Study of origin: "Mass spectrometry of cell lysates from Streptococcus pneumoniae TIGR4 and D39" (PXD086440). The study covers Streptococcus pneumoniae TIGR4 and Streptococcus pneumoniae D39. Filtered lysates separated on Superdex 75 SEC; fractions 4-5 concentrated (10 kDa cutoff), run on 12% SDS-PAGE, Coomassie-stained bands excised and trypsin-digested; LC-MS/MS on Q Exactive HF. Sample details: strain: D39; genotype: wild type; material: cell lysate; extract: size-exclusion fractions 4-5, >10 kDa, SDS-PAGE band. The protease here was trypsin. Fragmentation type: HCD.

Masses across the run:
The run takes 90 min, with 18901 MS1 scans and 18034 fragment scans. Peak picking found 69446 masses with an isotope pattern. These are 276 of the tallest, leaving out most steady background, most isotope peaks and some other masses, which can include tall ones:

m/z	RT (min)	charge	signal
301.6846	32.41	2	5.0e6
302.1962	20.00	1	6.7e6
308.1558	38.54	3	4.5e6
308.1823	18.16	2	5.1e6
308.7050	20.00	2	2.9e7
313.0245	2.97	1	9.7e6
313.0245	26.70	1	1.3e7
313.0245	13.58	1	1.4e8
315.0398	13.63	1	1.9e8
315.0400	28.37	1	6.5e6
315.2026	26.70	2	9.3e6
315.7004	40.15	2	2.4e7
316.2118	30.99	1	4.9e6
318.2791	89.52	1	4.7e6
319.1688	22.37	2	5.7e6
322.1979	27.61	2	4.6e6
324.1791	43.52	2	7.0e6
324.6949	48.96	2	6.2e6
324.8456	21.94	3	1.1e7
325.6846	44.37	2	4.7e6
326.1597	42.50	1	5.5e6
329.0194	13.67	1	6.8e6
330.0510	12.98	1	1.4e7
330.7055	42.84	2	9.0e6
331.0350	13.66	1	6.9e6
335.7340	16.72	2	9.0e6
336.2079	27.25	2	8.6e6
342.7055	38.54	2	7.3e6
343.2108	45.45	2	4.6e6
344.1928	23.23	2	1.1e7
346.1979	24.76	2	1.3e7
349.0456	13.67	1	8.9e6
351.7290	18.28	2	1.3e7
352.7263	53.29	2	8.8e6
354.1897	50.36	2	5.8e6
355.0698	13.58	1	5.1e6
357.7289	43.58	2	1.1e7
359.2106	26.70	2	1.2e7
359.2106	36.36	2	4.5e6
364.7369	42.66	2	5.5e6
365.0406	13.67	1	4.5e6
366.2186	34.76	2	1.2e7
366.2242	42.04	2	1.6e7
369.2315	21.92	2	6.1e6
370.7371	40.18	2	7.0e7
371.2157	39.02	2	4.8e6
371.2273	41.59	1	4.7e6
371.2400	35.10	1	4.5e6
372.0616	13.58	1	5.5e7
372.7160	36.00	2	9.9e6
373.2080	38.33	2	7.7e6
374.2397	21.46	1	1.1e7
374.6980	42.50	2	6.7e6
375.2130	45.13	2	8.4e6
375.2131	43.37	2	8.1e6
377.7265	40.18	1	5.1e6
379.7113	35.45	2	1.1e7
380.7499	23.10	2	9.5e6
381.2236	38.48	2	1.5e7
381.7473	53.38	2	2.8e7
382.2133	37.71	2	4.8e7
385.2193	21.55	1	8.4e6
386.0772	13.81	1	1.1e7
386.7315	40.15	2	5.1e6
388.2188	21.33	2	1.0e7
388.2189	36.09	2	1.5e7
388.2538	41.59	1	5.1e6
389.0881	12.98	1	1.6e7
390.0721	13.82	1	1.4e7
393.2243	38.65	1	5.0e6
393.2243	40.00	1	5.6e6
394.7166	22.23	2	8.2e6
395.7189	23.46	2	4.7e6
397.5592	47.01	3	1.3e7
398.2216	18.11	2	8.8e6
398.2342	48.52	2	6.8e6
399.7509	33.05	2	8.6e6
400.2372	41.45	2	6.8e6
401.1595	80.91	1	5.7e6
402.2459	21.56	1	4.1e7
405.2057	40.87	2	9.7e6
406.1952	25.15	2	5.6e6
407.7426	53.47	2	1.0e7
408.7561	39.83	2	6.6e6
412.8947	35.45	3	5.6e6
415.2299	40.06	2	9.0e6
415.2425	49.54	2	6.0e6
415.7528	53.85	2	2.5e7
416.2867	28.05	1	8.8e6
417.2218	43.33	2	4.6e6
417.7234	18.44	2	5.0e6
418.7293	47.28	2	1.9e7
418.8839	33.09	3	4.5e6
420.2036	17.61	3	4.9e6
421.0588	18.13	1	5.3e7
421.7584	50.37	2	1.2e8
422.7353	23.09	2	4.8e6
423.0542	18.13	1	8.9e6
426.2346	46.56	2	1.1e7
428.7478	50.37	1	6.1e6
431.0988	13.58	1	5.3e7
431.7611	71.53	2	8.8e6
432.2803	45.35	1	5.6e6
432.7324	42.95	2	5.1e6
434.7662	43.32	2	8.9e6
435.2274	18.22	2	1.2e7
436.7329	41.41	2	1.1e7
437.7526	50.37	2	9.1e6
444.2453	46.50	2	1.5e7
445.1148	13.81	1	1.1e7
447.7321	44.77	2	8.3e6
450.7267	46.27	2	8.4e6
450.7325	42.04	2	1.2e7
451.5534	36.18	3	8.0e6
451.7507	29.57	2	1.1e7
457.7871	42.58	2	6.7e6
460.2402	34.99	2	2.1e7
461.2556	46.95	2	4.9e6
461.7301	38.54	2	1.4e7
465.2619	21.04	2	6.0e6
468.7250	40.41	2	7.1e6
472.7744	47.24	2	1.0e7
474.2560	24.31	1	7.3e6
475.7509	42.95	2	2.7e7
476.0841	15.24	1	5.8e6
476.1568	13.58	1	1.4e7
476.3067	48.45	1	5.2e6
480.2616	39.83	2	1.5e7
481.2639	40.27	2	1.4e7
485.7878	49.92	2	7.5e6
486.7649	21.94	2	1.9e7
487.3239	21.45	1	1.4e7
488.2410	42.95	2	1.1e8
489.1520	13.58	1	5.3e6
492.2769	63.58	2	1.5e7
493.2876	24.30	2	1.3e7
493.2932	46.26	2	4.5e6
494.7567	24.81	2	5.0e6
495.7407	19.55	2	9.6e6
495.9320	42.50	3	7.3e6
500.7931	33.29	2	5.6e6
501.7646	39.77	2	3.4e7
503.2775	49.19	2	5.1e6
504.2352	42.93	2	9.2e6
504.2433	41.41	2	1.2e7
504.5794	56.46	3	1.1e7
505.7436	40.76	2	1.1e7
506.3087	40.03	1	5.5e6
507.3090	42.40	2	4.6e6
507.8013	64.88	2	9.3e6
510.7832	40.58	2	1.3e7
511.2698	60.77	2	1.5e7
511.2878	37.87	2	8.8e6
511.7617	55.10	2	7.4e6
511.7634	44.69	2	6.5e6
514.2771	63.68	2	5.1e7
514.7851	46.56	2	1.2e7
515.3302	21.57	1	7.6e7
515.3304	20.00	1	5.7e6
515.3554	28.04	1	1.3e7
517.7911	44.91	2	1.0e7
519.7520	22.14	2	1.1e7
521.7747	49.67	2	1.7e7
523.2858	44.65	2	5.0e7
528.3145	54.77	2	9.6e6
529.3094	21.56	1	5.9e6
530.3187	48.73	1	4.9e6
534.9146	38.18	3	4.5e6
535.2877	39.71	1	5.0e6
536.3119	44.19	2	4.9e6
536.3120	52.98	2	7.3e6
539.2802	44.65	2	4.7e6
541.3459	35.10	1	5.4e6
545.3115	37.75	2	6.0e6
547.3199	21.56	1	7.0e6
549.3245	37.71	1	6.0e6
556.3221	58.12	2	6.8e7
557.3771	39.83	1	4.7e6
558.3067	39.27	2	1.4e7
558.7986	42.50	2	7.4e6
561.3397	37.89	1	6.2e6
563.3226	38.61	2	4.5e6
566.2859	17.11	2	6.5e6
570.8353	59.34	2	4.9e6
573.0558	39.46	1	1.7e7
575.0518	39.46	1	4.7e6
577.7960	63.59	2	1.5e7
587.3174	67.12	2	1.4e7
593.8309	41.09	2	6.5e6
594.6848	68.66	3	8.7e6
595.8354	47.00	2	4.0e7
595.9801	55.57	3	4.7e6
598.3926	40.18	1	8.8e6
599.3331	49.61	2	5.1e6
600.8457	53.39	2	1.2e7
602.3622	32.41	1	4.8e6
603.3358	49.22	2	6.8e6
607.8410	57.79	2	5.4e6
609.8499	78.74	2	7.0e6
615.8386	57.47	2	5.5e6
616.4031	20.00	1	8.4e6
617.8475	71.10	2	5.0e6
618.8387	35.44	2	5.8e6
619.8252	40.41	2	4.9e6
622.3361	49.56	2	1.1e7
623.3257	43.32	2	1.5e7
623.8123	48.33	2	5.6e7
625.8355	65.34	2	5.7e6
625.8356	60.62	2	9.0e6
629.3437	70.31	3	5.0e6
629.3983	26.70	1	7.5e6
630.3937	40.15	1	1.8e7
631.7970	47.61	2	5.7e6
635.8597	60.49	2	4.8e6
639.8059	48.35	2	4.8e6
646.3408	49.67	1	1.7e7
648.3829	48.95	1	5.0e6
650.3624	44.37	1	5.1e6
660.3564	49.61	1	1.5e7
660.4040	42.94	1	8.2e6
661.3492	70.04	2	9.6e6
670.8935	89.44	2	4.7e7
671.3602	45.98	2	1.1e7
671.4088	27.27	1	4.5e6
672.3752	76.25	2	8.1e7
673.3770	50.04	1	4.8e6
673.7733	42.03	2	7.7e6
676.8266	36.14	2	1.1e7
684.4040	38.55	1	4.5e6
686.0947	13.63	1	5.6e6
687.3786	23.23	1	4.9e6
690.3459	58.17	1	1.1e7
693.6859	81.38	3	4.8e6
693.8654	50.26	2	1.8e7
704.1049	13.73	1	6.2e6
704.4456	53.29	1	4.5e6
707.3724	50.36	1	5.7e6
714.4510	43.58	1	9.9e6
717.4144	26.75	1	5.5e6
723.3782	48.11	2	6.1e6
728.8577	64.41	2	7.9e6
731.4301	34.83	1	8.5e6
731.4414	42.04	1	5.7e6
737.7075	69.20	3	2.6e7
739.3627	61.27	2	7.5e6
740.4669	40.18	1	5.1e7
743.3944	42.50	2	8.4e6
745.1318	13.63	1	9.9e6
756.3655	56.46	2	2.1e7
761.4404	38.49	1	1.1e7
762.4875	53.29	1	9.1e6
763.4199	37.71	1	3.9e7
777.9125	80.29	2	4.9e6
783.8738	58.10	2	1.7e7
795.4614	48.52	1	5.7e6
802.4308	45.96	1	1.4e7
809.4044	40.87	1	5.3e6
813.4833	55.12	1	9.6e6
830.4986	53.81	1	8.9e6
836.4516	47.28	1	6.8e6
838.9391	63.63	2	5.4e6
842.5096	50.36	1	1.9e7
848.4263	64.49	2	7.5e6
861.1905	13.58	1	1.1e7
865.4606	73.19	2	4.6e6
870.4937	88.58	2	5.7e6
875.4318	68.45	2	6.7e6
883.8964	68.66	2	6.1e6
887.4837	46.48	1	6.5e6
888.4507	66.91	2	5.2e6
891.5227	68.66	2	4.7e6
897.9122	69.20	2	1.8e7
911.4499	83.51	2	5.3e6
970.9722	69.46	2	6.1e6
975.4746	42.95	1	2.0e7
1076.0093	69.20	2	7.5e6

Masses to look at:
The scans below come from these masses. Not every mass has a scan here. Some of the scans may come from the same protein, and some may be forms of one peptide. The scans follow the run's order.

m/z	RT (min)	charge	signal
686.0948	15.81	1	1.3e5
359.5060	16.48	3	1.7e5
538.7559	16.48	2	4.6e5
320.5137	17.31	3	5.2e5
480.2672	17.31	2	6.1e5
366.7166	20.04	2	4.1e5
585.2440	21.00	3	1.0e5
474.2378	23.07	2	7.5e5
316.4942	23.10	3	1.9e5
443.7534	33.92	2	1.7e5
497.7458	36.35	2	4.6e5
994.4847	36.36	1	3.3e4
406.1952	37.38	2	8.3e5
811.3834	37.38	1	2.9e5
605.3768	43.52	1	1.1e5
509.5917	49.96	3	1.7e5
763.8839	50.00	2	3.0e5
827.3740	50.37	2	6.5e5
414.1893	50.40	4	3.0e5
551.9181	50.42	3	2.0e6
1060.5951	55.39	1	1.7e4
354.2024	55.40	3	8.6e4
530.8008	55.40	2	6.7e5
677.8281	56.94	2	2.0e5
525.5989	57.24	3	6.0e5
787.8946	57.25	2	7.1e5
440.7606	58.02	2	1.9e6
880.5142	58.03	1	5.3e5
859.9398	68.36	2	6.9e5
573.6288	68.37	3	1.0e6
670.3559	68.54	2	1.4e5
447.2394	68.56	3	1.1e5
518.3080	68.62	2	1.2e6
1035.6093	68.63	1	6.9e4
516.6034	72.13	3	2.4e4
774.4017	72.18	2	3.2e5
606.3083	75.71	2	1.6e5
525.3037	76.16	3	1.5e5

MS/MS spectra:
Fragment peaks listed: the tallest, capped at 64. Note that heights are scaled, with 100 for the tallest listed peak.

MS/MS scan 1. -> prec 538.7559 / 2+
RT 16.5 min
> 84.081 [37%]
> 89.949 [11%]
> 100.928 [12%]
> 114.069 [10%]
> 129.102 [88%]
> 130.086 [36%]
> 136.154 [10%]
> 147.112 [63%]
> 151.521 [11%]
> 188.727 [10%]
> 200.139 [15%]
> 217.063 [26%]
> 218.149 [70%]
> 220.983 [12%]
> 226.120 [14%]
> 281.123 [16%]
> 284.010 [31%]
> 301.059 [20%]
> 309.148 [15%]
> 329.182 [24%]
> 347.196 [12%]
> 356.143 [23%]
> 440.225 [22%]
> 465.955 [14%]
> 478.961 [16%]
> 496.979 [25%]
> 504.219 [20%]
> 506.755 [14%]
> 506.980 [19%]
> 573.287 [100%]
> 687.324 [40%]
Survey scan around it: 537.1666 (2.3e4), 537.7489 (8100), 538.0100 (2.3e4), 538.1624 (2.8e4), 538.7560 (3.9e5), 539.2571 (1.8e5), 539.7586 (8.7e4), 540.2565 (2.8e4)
Peaks accounted for: {"84.081": "K-NH3 immonium", "129.102": "y(1)-H2O", "130.086": "y(1)-NH3", "147.112": "y(1)", "200.139": "y(2)-H2O", "218.149": "y(2)", "329.182": "y(3)-H2O", "347.196": "y(3)", "356.143": "PEE internal", "440.225": "b(4)-CH4SO", "504.219": "b(4)", "506.755": "p-CH4SO++", "573.287": "y(5)", "687.324": "y(6)"}
Proposed peptide: M[Oxidation]NKNPEEAK
Estimated probability: 0.99

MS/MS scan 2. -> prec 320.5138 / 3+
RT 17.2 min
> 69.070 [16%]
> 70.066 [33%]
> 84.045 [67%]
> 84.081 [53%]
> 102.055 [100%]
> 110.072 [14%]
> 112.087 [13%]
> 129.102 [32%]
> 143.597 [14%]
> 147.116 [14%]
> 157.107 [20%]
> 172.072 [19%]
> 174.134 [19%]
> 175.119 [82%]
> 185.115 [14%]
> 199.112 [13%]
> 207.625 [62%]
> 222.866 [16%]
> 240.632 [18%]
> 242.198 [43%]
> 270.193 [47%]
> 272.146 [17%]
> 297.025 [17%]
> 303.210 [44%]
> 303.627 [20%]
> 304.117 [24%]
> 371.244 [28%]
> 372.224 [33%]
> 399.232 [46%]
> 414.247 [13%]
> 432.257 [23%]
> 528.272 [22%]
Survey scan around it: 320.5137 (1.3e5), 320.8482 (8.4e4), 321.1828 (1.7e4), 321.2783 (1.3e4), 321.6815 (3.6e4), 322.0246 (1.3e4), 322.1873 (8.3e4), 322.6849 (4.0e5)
Peaks accounted for: {"84.045": "E-H2O immonium", "84.081": "K-NH3 immonium", "102.055": "E immonium", "112.087": "R-NH3 immonium", "143.597": "y(2)-NH3++", "157.107": "y(1)-H2O", "175.119": "y(1)", "207.625": "y(3)-H2O++", "242.198": "a(2)", "270.193": "b(2)", "272.146": "y(4)-H2O++", "303.210": "y(2)", "371.244": "a(3)", "399.232": "b(3)", "414.247": "y(3)-H2O", "432.257": "y(3)", "528.272": "b(4)"}
Proposed peptide: RIEEEKR
Estimated probability: 0.98

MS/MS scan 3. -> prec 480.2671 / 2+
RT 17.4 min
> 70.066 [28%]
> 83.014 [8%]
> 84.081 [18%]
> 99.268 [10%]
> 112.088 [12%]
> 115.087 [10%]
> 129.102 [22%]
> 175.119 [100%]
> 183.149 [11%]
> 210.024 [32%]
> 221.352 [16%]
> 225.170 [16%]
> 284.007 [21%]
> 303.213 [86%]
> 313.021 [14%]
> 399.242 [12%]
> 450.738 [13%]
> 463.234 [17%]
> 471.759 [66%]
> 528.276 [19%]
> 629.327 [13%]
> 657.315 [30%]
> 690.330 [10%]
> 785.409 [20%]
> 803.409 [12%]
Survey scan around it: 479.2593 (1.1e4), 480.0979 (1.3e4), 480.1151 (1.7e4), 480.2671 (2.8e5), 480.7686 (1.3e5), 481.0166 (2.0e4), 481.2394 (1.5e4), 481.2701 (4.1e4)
Same neutral mass as scan 2, at another charge and at about the same time. The peaks in common include that scan's b(3), b(4), y(1) and y(2).
Peaks accounted for: {"84.081": "K-NH3 immonium", "112.088": "R-NH3 immonium", "175.119": "y(1)", "303.213": "y(2)", "399.242": "b(3)", "471.759": "p-NH3++", "528.276": "b(4)", "629.327": "a(5)", "657.315": "b(5)", "690.330": "y(5)", "785.409": "b(6)"}
Proposed peptide: RIEEEKR
Estimated probability: 0.99

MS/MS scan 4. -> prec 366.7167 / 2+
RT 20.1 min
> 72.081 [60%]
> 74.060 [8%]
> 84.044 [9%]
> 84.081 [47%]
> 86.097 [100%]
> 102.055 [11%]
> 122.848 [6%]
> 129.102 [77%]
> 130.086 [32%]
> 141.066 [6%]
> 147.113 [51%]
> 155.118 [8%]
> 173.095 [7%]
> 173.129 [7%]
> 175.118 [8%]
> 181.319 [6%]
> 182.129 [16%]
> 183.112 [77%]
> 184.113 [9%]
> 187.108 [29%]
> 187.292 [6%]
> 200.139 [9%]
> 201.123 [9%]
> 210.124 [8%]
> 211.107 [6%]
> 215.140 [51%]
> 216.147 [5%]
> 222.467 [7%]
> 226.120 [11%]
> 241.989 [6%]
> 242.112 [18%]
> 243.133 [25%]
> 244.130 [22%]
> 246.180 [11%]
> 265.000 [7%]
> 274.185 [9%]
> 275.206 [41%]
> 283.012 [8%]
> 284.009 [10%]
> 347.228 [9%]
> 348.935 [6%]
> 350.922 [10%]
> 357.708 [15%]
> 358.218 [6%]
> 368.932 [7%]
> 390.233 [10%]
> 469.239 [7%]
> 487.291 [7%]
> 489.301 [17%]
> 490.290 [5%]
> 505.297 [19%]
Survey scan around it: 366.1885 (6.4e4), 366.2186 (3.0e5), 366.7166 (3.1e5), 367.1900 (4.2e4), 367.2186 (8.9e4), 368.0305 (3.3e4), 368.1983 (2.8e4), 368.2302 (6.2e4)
Peaks accounted for: no ion series assigned
Proposed peptide: no confident match

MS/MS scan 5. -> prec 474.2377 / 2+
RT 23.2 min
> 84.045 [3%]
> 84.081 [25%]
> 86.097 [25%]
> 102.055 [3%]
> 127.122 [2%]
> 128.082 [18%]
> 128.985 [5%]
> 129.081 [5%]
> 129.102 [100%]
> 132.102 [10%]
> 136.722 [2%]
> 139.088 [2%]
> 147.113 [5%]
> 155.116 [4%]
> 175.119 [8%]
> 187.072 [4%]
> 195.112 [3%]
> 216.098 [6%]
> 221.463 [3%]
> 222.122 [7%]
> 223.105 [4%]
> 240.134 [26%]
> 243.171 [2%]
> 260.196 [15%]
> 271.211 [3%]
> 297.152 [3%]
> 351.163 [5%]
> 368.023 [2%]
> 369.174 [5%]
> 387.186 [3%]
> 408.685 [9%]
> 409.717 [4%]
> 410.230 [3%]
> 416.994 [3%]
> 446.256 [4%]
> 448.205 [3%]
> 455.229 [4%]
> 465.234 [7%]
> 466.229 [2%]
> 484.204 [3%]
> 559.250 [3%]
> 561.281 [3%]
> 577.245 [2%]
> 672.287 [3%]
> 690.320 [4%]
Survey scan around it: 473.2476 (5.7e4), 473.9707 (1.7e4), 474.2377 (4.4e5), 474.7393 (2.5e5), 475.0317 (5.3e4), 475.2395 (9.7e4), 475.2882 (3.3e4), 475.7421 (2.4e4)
Peaks accounted for: {"84.045": "E-H2O immonium", "84.081": "K-NH3 immonium", "86.097": "L/I immonium", "102.055": "a(1)", "132.102": "y(1)", "240.134": "b(2)-H2O", "243.171": "y(2)-NH3", "260.196": "y(2)", "369.174": "b(3)-H2O", "387.186": "b(3)", "408.685": "b(7)++", "409.717": "y(7)++", "446.256": "y(4)", "465.234": "p-H2O++", "484.204": "b(4)-H2O", "561.281": "y(5)", "690.320": "y(6)"}
Proposed peptide: EKEDGEKI
Estimated probability: 0.99

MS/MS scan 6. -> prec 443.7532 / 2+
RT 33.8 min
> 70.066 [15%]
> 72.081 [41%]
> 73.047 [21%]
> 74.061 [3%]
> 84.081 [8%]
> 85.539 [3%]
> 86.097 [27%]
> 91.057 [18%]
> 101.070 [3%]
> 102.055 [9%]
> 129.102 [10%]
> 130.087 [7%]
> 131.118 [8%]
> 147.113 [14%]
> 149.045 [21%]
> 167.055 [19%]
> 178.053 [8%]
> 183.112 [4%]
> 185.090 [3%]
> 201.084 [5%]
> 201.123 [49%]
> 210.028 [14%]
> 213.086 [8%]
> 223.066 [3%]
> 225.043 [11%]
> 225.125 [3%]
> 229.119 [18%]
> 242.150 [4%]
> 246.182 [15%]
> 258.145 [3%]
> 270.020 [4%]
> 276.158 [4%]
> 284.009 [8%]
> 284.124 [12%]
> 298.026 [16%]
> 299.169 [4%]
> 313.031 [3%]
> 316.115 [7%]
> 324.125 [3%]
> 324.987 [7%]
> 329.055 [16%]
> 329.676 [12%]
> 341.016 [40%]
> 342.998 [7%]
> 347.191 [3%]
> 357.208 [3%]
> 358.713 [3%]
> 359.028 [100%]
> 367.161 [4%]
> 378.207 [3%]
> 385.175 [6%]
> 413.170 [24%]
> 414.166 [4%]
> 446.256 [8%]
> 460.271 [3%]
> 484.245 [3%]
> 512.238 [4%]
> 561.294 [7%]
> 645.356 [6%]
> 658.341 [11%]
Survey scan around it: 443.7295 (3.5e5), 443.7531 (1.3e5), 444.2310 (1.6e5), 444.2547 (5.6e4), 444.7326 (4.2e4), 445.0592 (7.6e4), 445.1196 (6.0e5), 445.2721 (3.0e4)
Peaks accounted for: {"84.081": "K-NH3 immonium", "86.097": "L/I immonium", "101.070": "Q immonium", "102.055": "E immonium", "129.102": "y(1)-H2O", "130.087": "y(1)-NH3", "147.113": "y(1)", "225.125": "b(2)-NH3", "242.150": "b(2)", "258.145": "y(2)-H2O", "276.158": "y(2)", "299.169": "b(3)", "347.191": "y(3)", "378.207": "y(7)-H2O++", "460.271": "y(4)", "645.356": "y(6)"}
Proposed peptide: LQGQLAEK
Estimated probability: 0.90

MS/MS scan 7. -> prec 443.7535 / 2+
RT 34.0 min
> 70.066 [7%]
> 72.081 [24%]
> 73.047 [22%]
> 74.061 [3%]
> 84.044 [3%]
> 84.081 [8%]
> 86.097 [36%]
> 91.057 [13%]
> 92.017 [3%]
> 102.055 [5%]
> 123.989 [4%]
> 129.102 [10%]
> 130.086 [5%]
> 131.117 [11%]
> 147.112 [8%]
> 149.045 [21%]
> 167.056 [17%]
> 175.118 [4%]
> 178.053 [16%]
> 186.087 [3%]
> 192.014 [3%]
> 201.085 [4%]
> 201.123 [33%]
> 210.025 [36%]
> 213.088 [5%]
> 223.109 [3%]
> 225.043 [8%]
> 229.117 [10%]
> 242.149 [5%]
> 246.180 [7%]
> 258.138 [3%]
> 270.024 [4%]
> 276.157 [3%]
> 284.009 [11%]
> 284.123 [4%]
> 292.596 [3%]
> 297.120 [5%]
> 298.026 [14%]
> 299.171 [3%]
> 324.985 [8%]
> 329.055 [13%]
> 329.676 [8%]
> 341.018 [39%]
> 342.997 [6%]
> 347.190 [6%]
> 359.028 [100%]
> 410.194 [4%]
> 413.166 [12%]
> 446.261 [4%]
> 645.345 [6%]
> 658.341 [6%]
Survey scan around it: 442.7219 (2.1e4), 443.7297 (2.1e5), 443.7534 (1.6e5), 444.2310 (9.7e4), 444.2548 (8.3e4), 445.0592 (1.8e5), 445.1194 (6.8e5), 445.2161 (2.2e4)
The same precursor as scan 6 and at about the same time. Shared peaks include that scan's b(2), b(3), y(1), y(2), y(3) and y(6).
Peaks accounted for: {"84.044": "E-H2O immonium", "84.081": "K-NH3 immonium", "86.097": "L/I immonium", "102.055": "E immonium", "129.102": "y(1)-H2O", "130.086": "y(1)-NH3", "147.112": "y(1)", "242.149": "b(2)", "276.157": "y(2)", "299.171": "b(3)", "347.190": "y(3)", "645.345": "y(6)"}
Proposed peptide: LQGQLAEK
Estimated probability: 0.90

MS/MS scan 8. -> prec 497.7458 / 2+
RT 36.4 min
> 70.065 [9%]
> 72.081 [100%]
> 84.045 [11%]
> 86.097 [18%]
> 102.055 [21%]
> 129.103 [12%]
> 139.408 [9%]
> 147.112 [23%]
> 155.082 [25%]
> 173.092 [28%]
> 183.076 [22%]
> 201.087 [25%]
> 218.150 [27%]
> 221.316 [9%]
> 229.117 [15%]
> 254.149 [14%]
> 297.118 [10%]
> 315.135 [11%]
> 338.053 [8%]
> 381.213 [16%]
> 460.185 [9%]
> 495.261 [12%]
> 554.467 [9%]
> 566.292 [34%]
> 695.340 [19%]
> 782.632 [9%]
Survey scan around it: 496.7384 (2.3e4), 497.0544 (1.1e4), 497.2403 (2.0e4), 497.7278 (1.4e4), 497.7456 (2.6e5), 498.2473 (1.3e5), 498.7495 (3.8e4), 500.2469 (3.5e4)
Peaks accounted for: {"72.081": "V immonium", "84.045": "E-H2O immonium", "102.055": "a(1)", "129.103": "y(1)-H2O", "147.112": "y(1)", "173.092": "a(2)", "183.076": "b(2)-H2O", "201.087": "b(2)", "218.150": "y(2)", "229.117": "VE internal", "381.213": "y(3)", "495.261": "y(4)", "566.292": "y(5)", "695.340": "y(6)"}
Proposed peptide: EAVEANYAK
Estimated probability: 0.99

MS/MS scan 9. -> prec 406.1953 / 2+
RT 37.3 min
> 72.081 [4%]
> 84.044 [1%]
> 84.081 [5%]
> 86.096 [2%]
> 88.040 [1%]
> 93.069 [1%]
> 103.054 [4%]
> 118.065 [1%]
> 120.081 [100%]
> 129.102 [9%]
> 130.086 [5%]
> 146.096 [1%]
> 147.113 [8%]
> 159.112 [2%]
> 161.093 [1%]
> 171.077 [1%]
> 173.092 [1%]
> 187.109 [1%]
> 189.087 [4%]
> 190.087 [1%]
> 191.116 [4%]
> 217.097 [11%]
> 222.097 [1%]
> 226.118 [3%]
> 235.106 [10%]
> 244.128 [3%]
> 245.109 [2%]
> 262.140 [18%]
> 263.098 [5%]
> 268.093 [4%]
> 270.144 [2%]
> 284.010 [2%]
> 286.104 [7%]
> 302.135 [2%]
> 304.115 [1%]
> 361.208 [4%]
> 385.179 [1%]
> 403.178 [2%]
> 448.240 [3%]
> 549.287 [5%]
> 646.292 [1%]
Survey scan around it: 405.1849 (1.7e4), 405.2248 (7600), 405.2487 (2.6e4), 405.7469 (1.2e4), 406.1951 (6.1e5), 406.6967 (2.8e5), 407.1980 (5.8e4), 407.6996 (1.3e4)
Peaks accounted for: {"72.081": "V immonium", "84.081": "K-NH3 immonium", "88.040": "D immonium", "120.081": "F immonium", "129.102": "y(1)-H2O", "130.086": "y(1)-NH3", "147.113": "y(1)", "159.112": "SV-CO internal", "161.093": "TS-CO internal", "171.077": "TS-H2O internal", "187.109": "SV internal", "189.087": "TS internal", "235.106": "a(2)", "244.128": "y(2)-H2O", "262.140": "y(2)", "286.104": "DTS-H2O internal", "302.135": "SVD internal", "304.115": "DTS internal", "361.208": "y(3)", "448.240": "y(4)", "549.287": "y(5)"}
Proposed peptide: FDTSVDK
Estimated probability: 0.99

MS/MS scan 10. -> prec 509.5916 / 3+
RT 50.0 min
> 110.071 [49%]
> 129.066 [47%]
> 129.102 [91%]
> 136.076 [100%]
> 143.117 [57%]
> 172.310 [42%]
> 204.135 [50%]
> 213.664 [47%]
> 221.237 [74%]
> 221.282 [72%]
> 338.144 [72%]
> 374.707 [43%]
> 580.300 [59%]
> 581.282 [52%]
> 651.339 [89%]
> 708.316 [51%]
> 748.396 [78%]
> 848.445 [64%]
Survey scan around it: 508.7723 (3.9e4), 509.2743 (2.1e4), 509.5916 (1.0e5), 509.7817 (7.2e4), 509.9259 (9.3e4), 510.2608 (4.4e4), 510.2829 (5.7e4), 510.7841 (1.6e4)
Peaks accounted for: {"110.071": "H immonium", "129.102": "y(1)-H2O", "338.144": "b(3)", "374.707": "y(7)++", "580.300": "y(5)", "651.339": "y(6)", "708.316": "b(7)", "748.396": "y(7)"}
Proposed peptide: AHELEAGAPATQGFK
Estimated probability: 0.90

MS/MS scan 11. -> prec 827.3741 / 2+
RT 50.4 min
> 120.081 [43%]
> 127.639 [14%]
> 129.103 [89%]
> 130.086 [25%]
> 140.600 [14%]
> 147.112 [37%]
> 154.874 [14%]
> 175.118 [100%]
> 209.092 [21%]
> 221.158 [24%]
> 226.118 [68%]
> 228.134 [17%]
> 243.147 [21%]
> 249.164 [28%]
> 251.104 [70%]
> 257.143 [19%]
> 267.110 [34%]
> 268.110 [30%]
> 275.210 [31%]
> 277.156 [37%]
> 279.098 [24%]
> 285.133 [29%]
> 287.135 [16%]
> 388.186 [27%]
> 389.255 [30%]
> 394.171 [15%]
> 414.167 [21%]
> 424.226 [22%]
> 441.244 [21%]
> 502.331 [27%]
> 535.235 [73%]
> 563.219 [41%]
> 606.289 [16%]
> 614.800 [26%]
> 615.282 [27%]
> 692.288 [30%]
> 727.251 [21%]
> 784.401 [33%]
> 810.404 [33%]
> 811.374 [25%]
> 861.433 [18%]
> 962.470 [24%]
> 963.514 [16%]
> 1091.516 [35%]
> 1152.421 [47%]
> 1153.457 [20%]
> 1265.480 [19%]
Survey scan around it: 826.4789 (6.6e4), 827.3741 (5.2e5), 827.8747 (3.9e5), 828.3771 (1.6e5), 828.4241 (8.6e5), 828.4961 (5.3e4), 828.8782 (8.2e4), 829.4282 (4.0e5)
Peaks accounted for: {"120.081": "F immonium", "129.103": "y(1)-H2O", "130.086": "y(1)-NH3", "147.112": "y(1)", "251.104": "a(2)", "275.210": "y(2)", "279.098": "b(2)", "389.255": "y(3)", "502.331": "y(4)", "563.219": "b(4)", "606.289": "y(10)-NH3++", "614.800": "y(10)++", "861.433": "y(7)", "962.470": "y(8)", "1091.516": "y(9)", "1152.421": "b(9)", "1265.480": "b(10)"}
Proposed peptide: DYFHETDEDINKK
Estimated probability: 0.99

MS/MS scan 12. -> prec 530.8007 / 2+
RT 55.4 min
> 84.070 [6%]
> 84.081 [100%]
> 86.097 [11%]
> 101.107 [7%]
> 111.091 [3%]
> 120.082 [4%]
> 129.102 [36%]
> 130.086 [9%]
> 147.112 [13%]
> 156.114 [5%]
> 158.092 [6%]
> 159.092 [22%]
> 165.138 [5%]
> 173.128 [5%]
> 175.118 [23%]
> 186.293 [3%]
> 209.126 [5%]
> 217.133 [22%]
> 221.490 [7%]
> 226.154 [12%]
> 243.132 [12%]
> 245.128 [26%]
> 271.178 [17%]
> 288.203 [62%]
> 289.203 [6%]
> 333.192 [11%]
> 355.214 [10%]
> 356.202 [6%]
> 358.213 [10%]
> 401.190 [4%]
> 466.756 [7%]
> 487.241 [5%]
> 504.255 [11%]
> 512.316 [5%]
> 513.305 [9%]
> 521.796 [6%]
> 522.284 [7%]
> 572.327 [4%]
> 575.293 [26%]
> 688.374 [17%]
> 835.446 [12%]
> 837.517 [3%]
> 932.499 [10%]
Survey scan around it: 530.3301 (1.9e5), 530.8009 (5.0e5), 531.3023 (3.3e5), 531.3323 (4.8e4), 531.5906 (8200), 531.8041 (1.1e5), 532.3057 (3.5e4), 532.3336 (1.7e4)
Peaks accounted for: {"84.081": "K-NH3 immonium", "86.097": "L/I immonium", "101.107": "a(1)", "120.082": "F immonium", "129.102": "y(1)-H2O", "130.086": "y(1)-NH3", "147.112": "y(1)", "159.092": "W immonium", "209.126": "b(2)-NH3", "226.154": "b(2)", "333.192": "y(2)", "355.214": "b(3)-H2O", "358.213": "PFI internal", "466.756": "y(8)++", "504.255": "y(4)", "521.796": "p-H2O++", "522.284": "p-NH3++", "575.293": "y(5)", "688.374": "y(6)", "835.446": "y(7)", "932.499": "y(8)"}
Proposed peptide: KPFIAGNWK
Estimated probability: 0.99

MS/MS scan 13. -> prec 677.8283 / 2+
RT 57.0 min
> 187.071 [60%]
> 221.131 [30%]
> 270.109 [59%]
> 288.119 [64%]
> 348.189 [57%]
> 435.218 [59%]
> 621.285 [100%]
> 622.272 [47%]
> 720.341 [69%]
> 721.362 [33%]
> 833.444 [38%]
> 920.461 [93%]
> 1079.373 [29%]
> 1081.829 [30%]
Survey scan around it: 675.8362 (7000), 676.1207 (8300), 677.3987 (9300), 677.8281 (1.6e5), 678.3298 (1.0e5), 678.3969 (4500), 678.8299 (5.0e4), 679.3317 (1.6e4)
Peaks accounted for: {"187.071": "b(2)", "270.109": "b(3)-H2O", "288.119": "b(3)", "348.189": "y(4)", "435.218": "y(5)", "621.285": "y(7)", "720.341": "y(8)", "833.444": "y(9)", "920.461": "y(10)"}
Proposed peptide: GETFSLVGESGSGK
Estimated probability: 0.99

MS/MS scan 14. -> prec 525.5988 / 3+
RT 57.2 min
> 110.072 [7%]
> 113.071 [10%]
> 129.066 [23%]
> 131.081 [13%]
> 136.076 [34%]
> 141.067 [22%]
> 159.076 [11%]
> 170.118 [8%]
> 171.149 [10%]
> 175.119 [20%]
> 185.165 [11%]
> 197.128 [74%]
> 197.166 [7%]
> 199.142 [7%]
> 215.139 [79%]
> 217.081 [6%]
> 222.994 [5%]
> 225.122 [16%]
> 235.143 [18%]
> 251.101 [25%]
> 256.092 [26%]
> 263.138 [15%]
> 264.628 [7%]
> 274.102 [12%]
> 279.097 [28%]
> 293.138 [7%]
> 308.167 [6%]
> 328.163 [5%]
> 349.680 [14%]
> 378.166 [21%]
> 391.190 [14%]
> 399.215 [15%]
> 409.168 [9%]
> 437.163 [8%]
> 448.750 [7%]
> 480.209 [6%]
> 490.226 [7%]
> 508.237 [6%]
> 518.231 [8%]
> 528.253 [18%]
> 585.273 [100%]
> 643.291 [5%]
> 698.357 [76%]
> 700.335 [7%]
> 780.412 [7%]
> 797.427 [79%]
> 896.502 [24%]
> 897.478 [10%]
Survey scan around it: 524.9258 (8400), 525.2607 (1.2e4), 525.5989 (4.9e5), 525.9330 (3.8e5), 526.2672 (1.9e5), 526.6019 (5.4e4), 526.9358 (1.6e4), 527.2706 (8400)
Peaks accounted for: {"110.072": "H immonium", "131.081": "GT-CO internal", "136.076": "Y immonium", "141.067": "GT-H2O internal", "159.076": "GT internal", "171.149": "VV-CO internal", "175.119": "y(1)", "199.142": "VV internal", "215.139": "a(2)", "217.081": "TD internal", "225.122": "b(2)-H2O", "235.143": "YV-CO internal", "251.101": "DY-CO internal", "256.092": "GTD-H2O internal", "263.138": "YV internal", "264.628": "y(4)++", "274.102": "GTD internal", "279.097": "DY internal", "293.138": "y(5)++", "349.680": "y(6)++", "378.166": "DYV internal", "391.190": "y(3)", "399.215": "y(7)++", "437.163": "GTDY internal", "448.750": "y(8)++", "528.253": "y(4)", "585.273": "y(5)", "698.357": "y(6)", "780.412": "y(7)-NH3", "797.427": "y(7)", "896.502": "y(8)"}
Proposed peptide: EIGTDYVVIGHSER
Estimated probability: 0.99

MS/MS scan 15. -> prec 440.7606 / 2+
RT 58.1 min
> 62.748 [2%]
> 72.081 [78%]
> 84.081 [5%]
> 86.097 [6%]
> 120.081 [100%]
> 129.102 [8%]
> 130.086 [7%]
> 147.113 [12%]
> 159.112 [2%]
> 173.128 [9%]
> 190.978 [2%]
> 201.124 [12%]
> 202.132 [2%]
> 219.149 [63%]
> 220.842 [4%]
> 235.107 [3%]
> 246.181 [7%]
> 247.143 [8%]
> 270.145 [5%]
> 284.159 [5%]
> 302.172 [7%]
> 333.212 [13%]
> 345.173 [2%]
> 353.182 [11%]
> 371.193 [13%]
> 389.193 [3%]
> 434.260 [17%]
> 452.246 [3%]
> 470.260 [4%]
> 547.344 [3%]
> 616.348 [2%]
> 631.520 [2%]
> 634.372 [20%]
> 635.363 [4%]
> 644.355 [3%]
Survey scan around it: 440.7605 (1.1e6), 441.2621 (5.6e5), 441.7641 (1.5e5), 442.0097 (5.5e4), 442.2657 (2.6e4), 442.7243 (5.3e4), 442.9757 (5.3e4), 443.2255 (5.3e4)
Peaks accounted for: {"72.081": "V immonium", "84.081": "K-NH3 immonium", "86.097": "L/I immonium", "120.081": "F immonium", "129.102": "y(1)-H2O", "130.086": "y(1)-NH3", "147.113": "y(1)", "173.128": "SI-CO internal", "201.124": "SI internal", "219.149": "a(2)", "235.107": "FS internal", "246.181": "y(2)", "247.143": "b(2)", "284.159": "SIT-H2O internal", "302.172": "SIT internal", "333.212": "y(3)", "434.260": "y(4)", "547.344": "y(5)", "634.372": "y(6)"}
Proposed peptide: VFSITSVK
Estimated probability: 0.99

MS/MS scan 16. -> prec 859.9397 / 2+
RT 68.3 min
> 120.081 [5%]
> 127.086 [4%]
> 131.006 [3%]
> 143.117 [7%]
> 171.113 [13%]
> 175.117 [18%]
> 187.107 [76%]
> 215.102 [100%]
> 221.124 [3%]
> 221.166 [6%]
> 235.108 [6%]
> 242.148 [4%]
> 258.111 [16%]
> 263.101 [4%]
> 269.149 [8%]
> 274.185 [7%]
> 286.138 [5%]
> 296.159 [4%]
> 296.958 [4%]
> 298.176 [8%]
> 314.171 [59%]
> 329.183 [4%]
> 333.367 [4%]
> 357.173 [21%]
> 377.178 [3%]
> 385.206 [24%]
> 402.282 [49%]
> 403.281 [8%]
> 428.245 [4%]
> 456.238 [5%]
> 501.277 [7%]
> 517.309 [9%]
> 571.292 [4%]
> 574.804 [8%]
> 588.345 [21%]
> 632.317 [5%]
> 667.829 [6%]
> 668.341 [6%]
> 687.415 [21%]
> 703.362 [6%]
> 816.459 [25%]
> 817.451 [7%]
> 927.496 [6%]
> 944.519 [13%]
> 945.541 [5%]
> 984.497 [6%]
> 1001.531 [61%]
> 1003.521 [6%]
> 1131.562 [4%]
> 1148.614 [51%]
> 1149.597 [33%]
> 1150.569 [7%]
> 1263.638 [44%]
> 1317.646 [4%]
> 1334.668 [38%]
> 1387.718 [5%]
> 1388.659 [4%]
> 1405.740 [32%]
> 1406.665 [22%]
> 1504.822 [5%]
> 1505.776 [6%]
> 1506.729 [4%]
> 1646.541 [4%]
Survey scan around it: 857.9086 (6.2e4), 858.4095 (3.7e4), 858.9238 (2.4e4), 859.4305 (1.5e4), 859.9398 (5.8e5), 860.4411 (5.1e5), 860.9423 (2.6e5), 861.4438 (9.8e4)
Peaks accounted for: {"120.081": "F immonium", "143.117": "VA-CO internal", "171.113": "VA internal", "175.117": "y(1)", "187.107": "a(2)", "215.102": "b(2)", "235.108": "DF-CO internal", "242.148": "VAA internal", "263.101": "DF internal", "274.185": "y(2)", "286.138": "VAD internal", "296.159": "b(3)-H2O", "314.171": "b(3)", "385.206": "b(4)", "402.282": "y(3)", "456.238": "b(5)", "501.277": "y(9)++", "517.309": "y(4)", "574.804": "y(10)++", "588.345": "y(5)", "632.317": "y(11)++", "667.829": "y(12)++", "687.415": "y(6)", "703.362": "y(13)++", "816.459": "y(7)", "927.496": "y(8)-NH3", "944.519": "y(8)", "984.497": "y(9)-NH3", "1001.531": "y(9)", "1131.562": "y(10)-NH3", "1148.614": "y(10)", "1263.638": "y(11)", "1317.646": "y(12)-NH3", "1334.668": "y(12)", "1387.718": "y(13)-H2O", "1388.659": "y(13)-NH3"}
Proposed peptide: DVVAADFGQEVADKVR
Estimated probability: 0.99

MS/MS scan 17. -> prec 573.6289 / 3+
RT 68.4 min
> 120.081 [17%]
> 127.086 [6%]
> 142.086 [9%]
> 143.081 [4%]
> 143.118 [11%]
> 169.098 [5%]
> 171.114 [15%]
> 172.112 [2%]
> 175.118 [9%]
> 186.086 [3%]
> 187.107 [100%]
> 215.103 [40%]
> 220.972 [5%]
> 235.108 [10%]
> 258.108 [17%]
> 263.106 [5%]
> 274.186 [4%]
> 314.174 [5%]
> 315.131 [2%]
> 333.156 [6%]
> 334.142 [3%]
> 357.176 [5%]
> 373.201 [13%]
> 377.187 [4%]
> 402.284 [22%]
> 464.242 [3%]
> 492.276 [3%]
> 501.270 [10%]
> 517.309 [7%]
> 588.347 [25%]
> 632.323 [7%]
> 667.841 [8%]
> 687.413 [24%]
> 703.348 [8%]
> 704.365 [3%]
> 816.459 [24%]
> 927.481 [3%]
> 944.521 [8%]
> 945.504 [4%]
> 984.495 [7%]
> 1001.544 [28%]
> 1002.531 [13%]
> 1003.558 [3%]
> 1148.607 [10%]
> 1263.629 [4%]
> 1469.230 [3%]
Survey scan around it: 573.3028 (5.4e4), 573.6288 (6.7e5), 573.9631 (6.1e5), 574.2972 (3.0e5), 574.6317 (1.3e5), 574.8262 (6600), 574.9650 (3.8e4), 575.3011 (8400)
The same neutral mass as scan 16, in a different charge state and at about the same time. The peaks in common include that scan's y(8), y(9), y(9)++, y(10), y(11), y(11)++, y(12)++ and y(13)++.
Peaks accounted for: {"120.081": "F immonium", "143.081": "AA internal", "143.118": "VA-CO internal", "171.114": "VA internal", "175.118": "y(1)", "186.086": "GQ internal", "187.107": "a(2)", "215.103": "b(2)", "258.108": "QE internal", "274.186": "y(2)", "314.174": "b(3)", "315.131": "GQE internal", "333.156": "FGQ internal", "334.142": "ADF internal", "357.176": "QEV internal", "402.284": "y(3)", "464.242": "y(8)-NH3++", "492.276": "y(9)-H2O++", "501.270": "y(9)++", "517.309": "y(4)", "588.347": "y(5)", "632.323": "y(11)++", "667.841": "y(12)++", "687.413": "y(6)", "703.348": "y(13)++", "816.459": "y(7)", "927.481": "y(8)-NH3", "944.521": "y(8)", "984.495": "y(9)-NH3", "1001.544": "y(9)", "1148.607": "y(10)", "1263.629": "y(11)"}
Proposed peptide: DVVAADFGQEVADKVR
Estimated probability: 0.99

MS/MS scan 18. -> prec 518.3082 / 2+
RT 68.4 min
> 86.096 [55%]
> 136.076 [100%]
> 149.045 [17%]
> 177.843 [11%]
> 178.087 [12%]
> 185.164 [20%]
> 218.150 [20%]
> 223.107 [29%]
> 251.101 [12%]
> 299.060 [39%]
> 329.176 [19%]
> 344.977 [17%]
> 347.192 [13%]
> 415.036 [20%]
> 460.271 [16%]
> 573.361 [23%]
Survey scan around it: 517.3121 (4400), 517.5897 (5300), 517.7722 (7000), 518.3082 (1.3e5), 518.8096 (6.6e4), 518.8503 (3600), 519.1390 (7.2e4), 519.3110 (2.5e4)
Peaks accounted for: {"86.096": "L/I immonium", "136.076": "Y immonium", "218.150": "y(2)", "223.107": "a(2)", "251.101": "b(2)", "329.176": "y(3)-H2O", "347.192": "y(3)", "460.271": "y(4)", "573.361": "y(5)"}
Proposed peptide: YSLVILEAK
Estimated probability: 0.99

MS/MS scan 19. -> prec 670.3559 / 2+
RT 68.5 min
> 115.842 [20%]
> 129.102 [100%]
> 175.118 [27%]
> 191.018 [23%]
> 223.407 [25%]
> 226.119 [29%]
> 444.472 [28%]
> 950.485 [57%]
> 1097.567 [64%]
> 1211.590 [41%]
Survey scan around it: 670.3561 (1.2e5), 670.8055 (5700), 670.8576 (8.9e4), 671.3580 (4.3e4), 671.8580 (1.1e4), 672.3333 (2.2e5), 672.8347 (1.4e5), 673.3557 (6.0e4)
Peaks accounted for: {"175.118": "y(1)", "226.119": "b(2)-NH3", "950.485": "y(8)", "1097.567": "y(9)", "1211.590": "y(10)"}
Proposed peptide: KNFSTMLETLR
Estimated probability: 0.90

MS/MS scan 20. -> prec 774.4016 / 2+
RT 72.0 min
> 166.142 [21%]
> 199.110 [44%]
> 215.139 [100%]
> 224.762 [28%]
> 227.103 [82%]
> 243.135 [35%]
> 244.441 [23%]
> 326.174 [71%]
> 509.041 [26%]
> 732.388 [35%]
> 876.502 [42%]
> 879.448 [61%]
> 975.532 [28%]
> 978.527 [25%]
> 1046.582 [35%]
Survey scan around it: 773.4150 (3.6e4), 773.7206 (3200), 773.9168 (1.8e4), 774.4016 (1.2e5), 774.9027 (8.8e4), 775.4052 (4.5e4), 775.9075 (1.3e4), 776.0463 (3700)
Peaks accounted for: {"199.110": "TP internal", "215.139": "a(2)", "227.103": "PE internal", "243.135": "b(2)", "326.174": "b(3)-H2O", "732.388": "y(7)", "879.448": "y(8)", "978.527": "y(9)"}
Proposed peptide: EITPEVFSAIQDAK
Estimated probability: 0.90

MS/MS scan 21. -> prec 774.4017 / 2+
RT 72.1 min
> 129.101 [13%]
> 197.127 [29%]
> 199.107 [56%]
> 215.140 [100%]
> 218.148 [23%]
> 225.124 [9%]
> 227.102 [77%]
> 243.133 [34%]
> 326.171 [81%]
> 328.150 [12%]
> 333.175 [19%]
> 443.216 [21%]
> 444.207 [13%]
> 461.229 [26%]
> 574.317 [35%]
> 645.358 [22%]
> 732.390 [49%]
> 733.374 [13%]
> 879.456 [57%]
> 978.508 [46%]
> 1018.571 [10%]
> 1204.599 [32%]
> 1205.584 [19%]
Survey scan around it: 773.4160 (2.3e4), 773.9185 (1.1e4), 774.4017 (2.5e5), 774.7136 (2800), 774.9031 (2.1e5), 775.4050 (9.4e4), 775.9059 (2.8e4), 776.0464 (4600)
Same precursor as scan 20 and at about the same time. The peaks in common include scan 20's b(2), y(7), y(8) and y(9).
Peaks accounted for: {"129.101": "y(1)-H2O", "199.107": "TP internal", "215.140": "a(2)", "218.148": "y(2)", "225.124": "b(2)-H2O", "227.102": "PE internal", "243.133": "b(2)", "326.171": "b(3)-H2O", "328.150": "TPE internal", "333.175": "y(3)", "443.216": "y(4)-H2O", "444.207": "y(4)-NH3", "461.229": "y(4)", "574.317": "y(5)", "645.358": "y(6)", "732.390": "y(7)", "879.456": "y(8)", "978.508": "y(9)", "1204.599": "y(11)"}
Proposed peptide: EITPEVFSAIQDAK
Estimated probability: 0.99

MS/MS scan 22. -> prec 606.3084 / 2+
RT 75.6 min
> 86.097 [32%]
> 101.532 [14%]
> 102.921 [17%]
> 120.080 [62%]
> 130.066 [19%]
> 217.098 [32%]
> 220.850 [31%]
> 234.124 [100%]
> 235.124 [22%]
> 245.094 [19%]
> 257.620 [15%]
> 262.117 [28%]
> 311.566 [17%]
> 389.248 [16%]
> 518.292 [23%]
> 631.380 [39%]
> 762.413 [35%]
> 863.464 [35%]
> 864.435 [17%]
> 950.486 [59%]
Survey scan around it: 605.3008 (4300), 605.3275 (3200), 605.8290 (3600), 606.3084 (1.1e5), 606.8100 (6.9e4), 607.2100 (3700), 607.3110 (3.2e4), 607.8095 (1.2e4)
Peaks accounted for: {"86.097": "L/I immonium", "120.080": "F immonium", "234.124": "a(2)", "245.094": "b(2)-NH3", "262.117": "b(2)", "389.248": "y(3)", "518.292": "y(4)", "631.380": "y(5)", "762.413": "y(6)", "863.464": "y(7)", "950.486": "y(8)"}
Proposed peptide: NFSTMLETLR
Estimated probability: 0.99

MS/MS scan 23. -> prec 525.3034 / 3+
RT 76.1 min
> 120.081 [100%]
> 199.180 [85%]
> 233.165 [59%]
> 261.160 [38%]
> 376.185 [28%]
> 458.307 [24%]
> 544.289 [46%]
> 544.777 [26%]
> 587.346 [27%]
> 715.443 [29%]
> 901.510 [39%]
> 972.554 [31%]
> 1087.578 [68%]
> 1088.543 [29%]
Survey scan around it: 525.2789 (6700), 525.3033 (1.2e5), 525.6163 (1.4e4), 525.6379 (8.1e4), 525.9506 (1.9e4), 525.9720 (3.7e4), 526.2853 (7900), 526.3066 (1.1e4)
Peaks accounted for: {"120.081": "F immonium", "199.180": "a(2)", "233.165": "LF-CO internal", "261.160": "LF internal", "376.185": "FLD internal", "458.307": "y(4)", "544.289": "y(10)++", "587.346": "y(5)", "715.443": "y(6)", "901.510": "y(8)", "972.554": "y(9)", "1087.578": "y(10)"}
Proposed peptide: ILFLDAADKELVAR
Estimated probability: 0.90

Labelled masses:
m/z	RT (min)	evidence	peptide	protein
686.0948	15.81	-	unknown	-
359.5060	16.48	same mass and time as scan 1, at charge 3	M[Oxidation]NKNPEEAK	tpiA
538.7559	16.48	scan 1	M[Oxidation]NKNPEEAK	tpiA
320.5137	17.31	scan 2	RIEEEKR	rpoZ
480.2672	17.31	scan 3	RIEEEKR	rpoZ
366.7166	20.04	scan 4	unknown	-
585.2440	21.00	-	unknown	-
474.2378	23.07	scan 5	EKEDGEKI	rpoZ
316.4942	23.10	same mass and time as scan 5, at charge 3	EKEDGEKI	rpoZ
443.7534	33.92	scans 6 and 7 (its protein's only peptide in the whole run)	LQGQLAEK	folD (rests on one peptide)
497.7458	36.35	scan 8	EAVEANYAK	cps2N
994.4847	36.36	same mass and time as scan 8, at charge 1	EAVEANYAK	cps2N
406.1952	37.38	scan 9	FDTSVDK	cps2D
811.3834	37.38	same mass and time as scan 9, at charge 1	FDTSVDK	cps2D
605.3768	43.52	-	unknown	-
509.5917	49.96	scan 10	AHELEAGAPATQGFK	rpoZ
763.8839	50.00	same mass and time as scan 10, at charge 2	AHELEAGAPATQGFK	rpoZ
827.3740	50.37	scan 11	DYFHETDEDINKK	tpiA
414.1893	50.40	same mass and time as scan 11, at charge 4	DYFHETDEDINKK	tpiA
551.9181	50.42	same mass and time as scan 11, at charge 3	DYFHETDEDINKK	tpiA
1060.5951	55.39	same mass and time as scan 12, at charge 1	KPFIAGNWK	tpiA
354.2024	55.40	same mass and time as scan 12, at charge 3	KPFIAGNWK	tpiA
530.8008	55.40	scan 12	KPFIAGNWK	tpiA
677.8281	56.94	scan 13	GETFSLVGESGSGK	amiF
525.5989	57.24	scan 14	EIGTDYVVIGHSER	tpiA
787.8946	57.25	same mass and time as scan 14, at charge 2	EIGTDYVVIGHSER	tpiA
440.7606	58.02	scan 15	VFSITSVK	cps2D
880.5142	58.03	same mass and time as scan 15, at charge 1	VFSITSVK	cps2D
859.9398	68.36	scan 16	DVVAADFGQEVADKVR	tpiA
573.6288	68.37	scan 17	DVVAADFGQEVADKVR	tpiA
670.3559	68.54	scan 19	KNFSTMLETLR	cps2D
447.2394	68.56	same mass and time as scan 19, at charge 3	KNFSTMLETLR	cps2D
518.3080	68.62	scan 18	YSLVILEAK	rpoZ
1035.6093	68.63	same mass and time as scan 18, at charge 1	YSLVILEAK	rpoZ
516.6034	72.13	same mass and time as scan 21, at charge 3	EITPEVFSAIQDAK	Cof family protein (A0A0H2UQI8)
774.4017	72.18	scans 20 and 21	EITPEVFSAIQDAK	Cof family protein (A0A0H2UQI8)
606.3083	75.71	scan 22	NFSTMLETLR	cps2D
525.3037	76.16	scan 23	ILFLDAADKELVAR	SPD_1396 (or a close relative)

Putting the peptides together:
- Scans 1, 11, 12, 14, 16 and 17: 5 peptides of Triosephosphate isomerase (tpiA, Q04JH4). These scans cover residues 4-21, 86-99, 101-113 and 193-208 of its 252 residues.
- Scans 2, 3, 5, 10 and 18: 4 peptides of DNA-directed RNA polymerase subunit omega (rpoZ, Q04J38). These scans cover residues 18-26, 28-42, 75-81 and 97-104 of its 104 residues.
- Scans 9, 15, 19 and 22: 4 peptides of Tyrosine-protein kinase CpsD (cps2D, Q9ZII6). These scans cover residues 37-44, 133-143 and 208-214 of its 226 residues.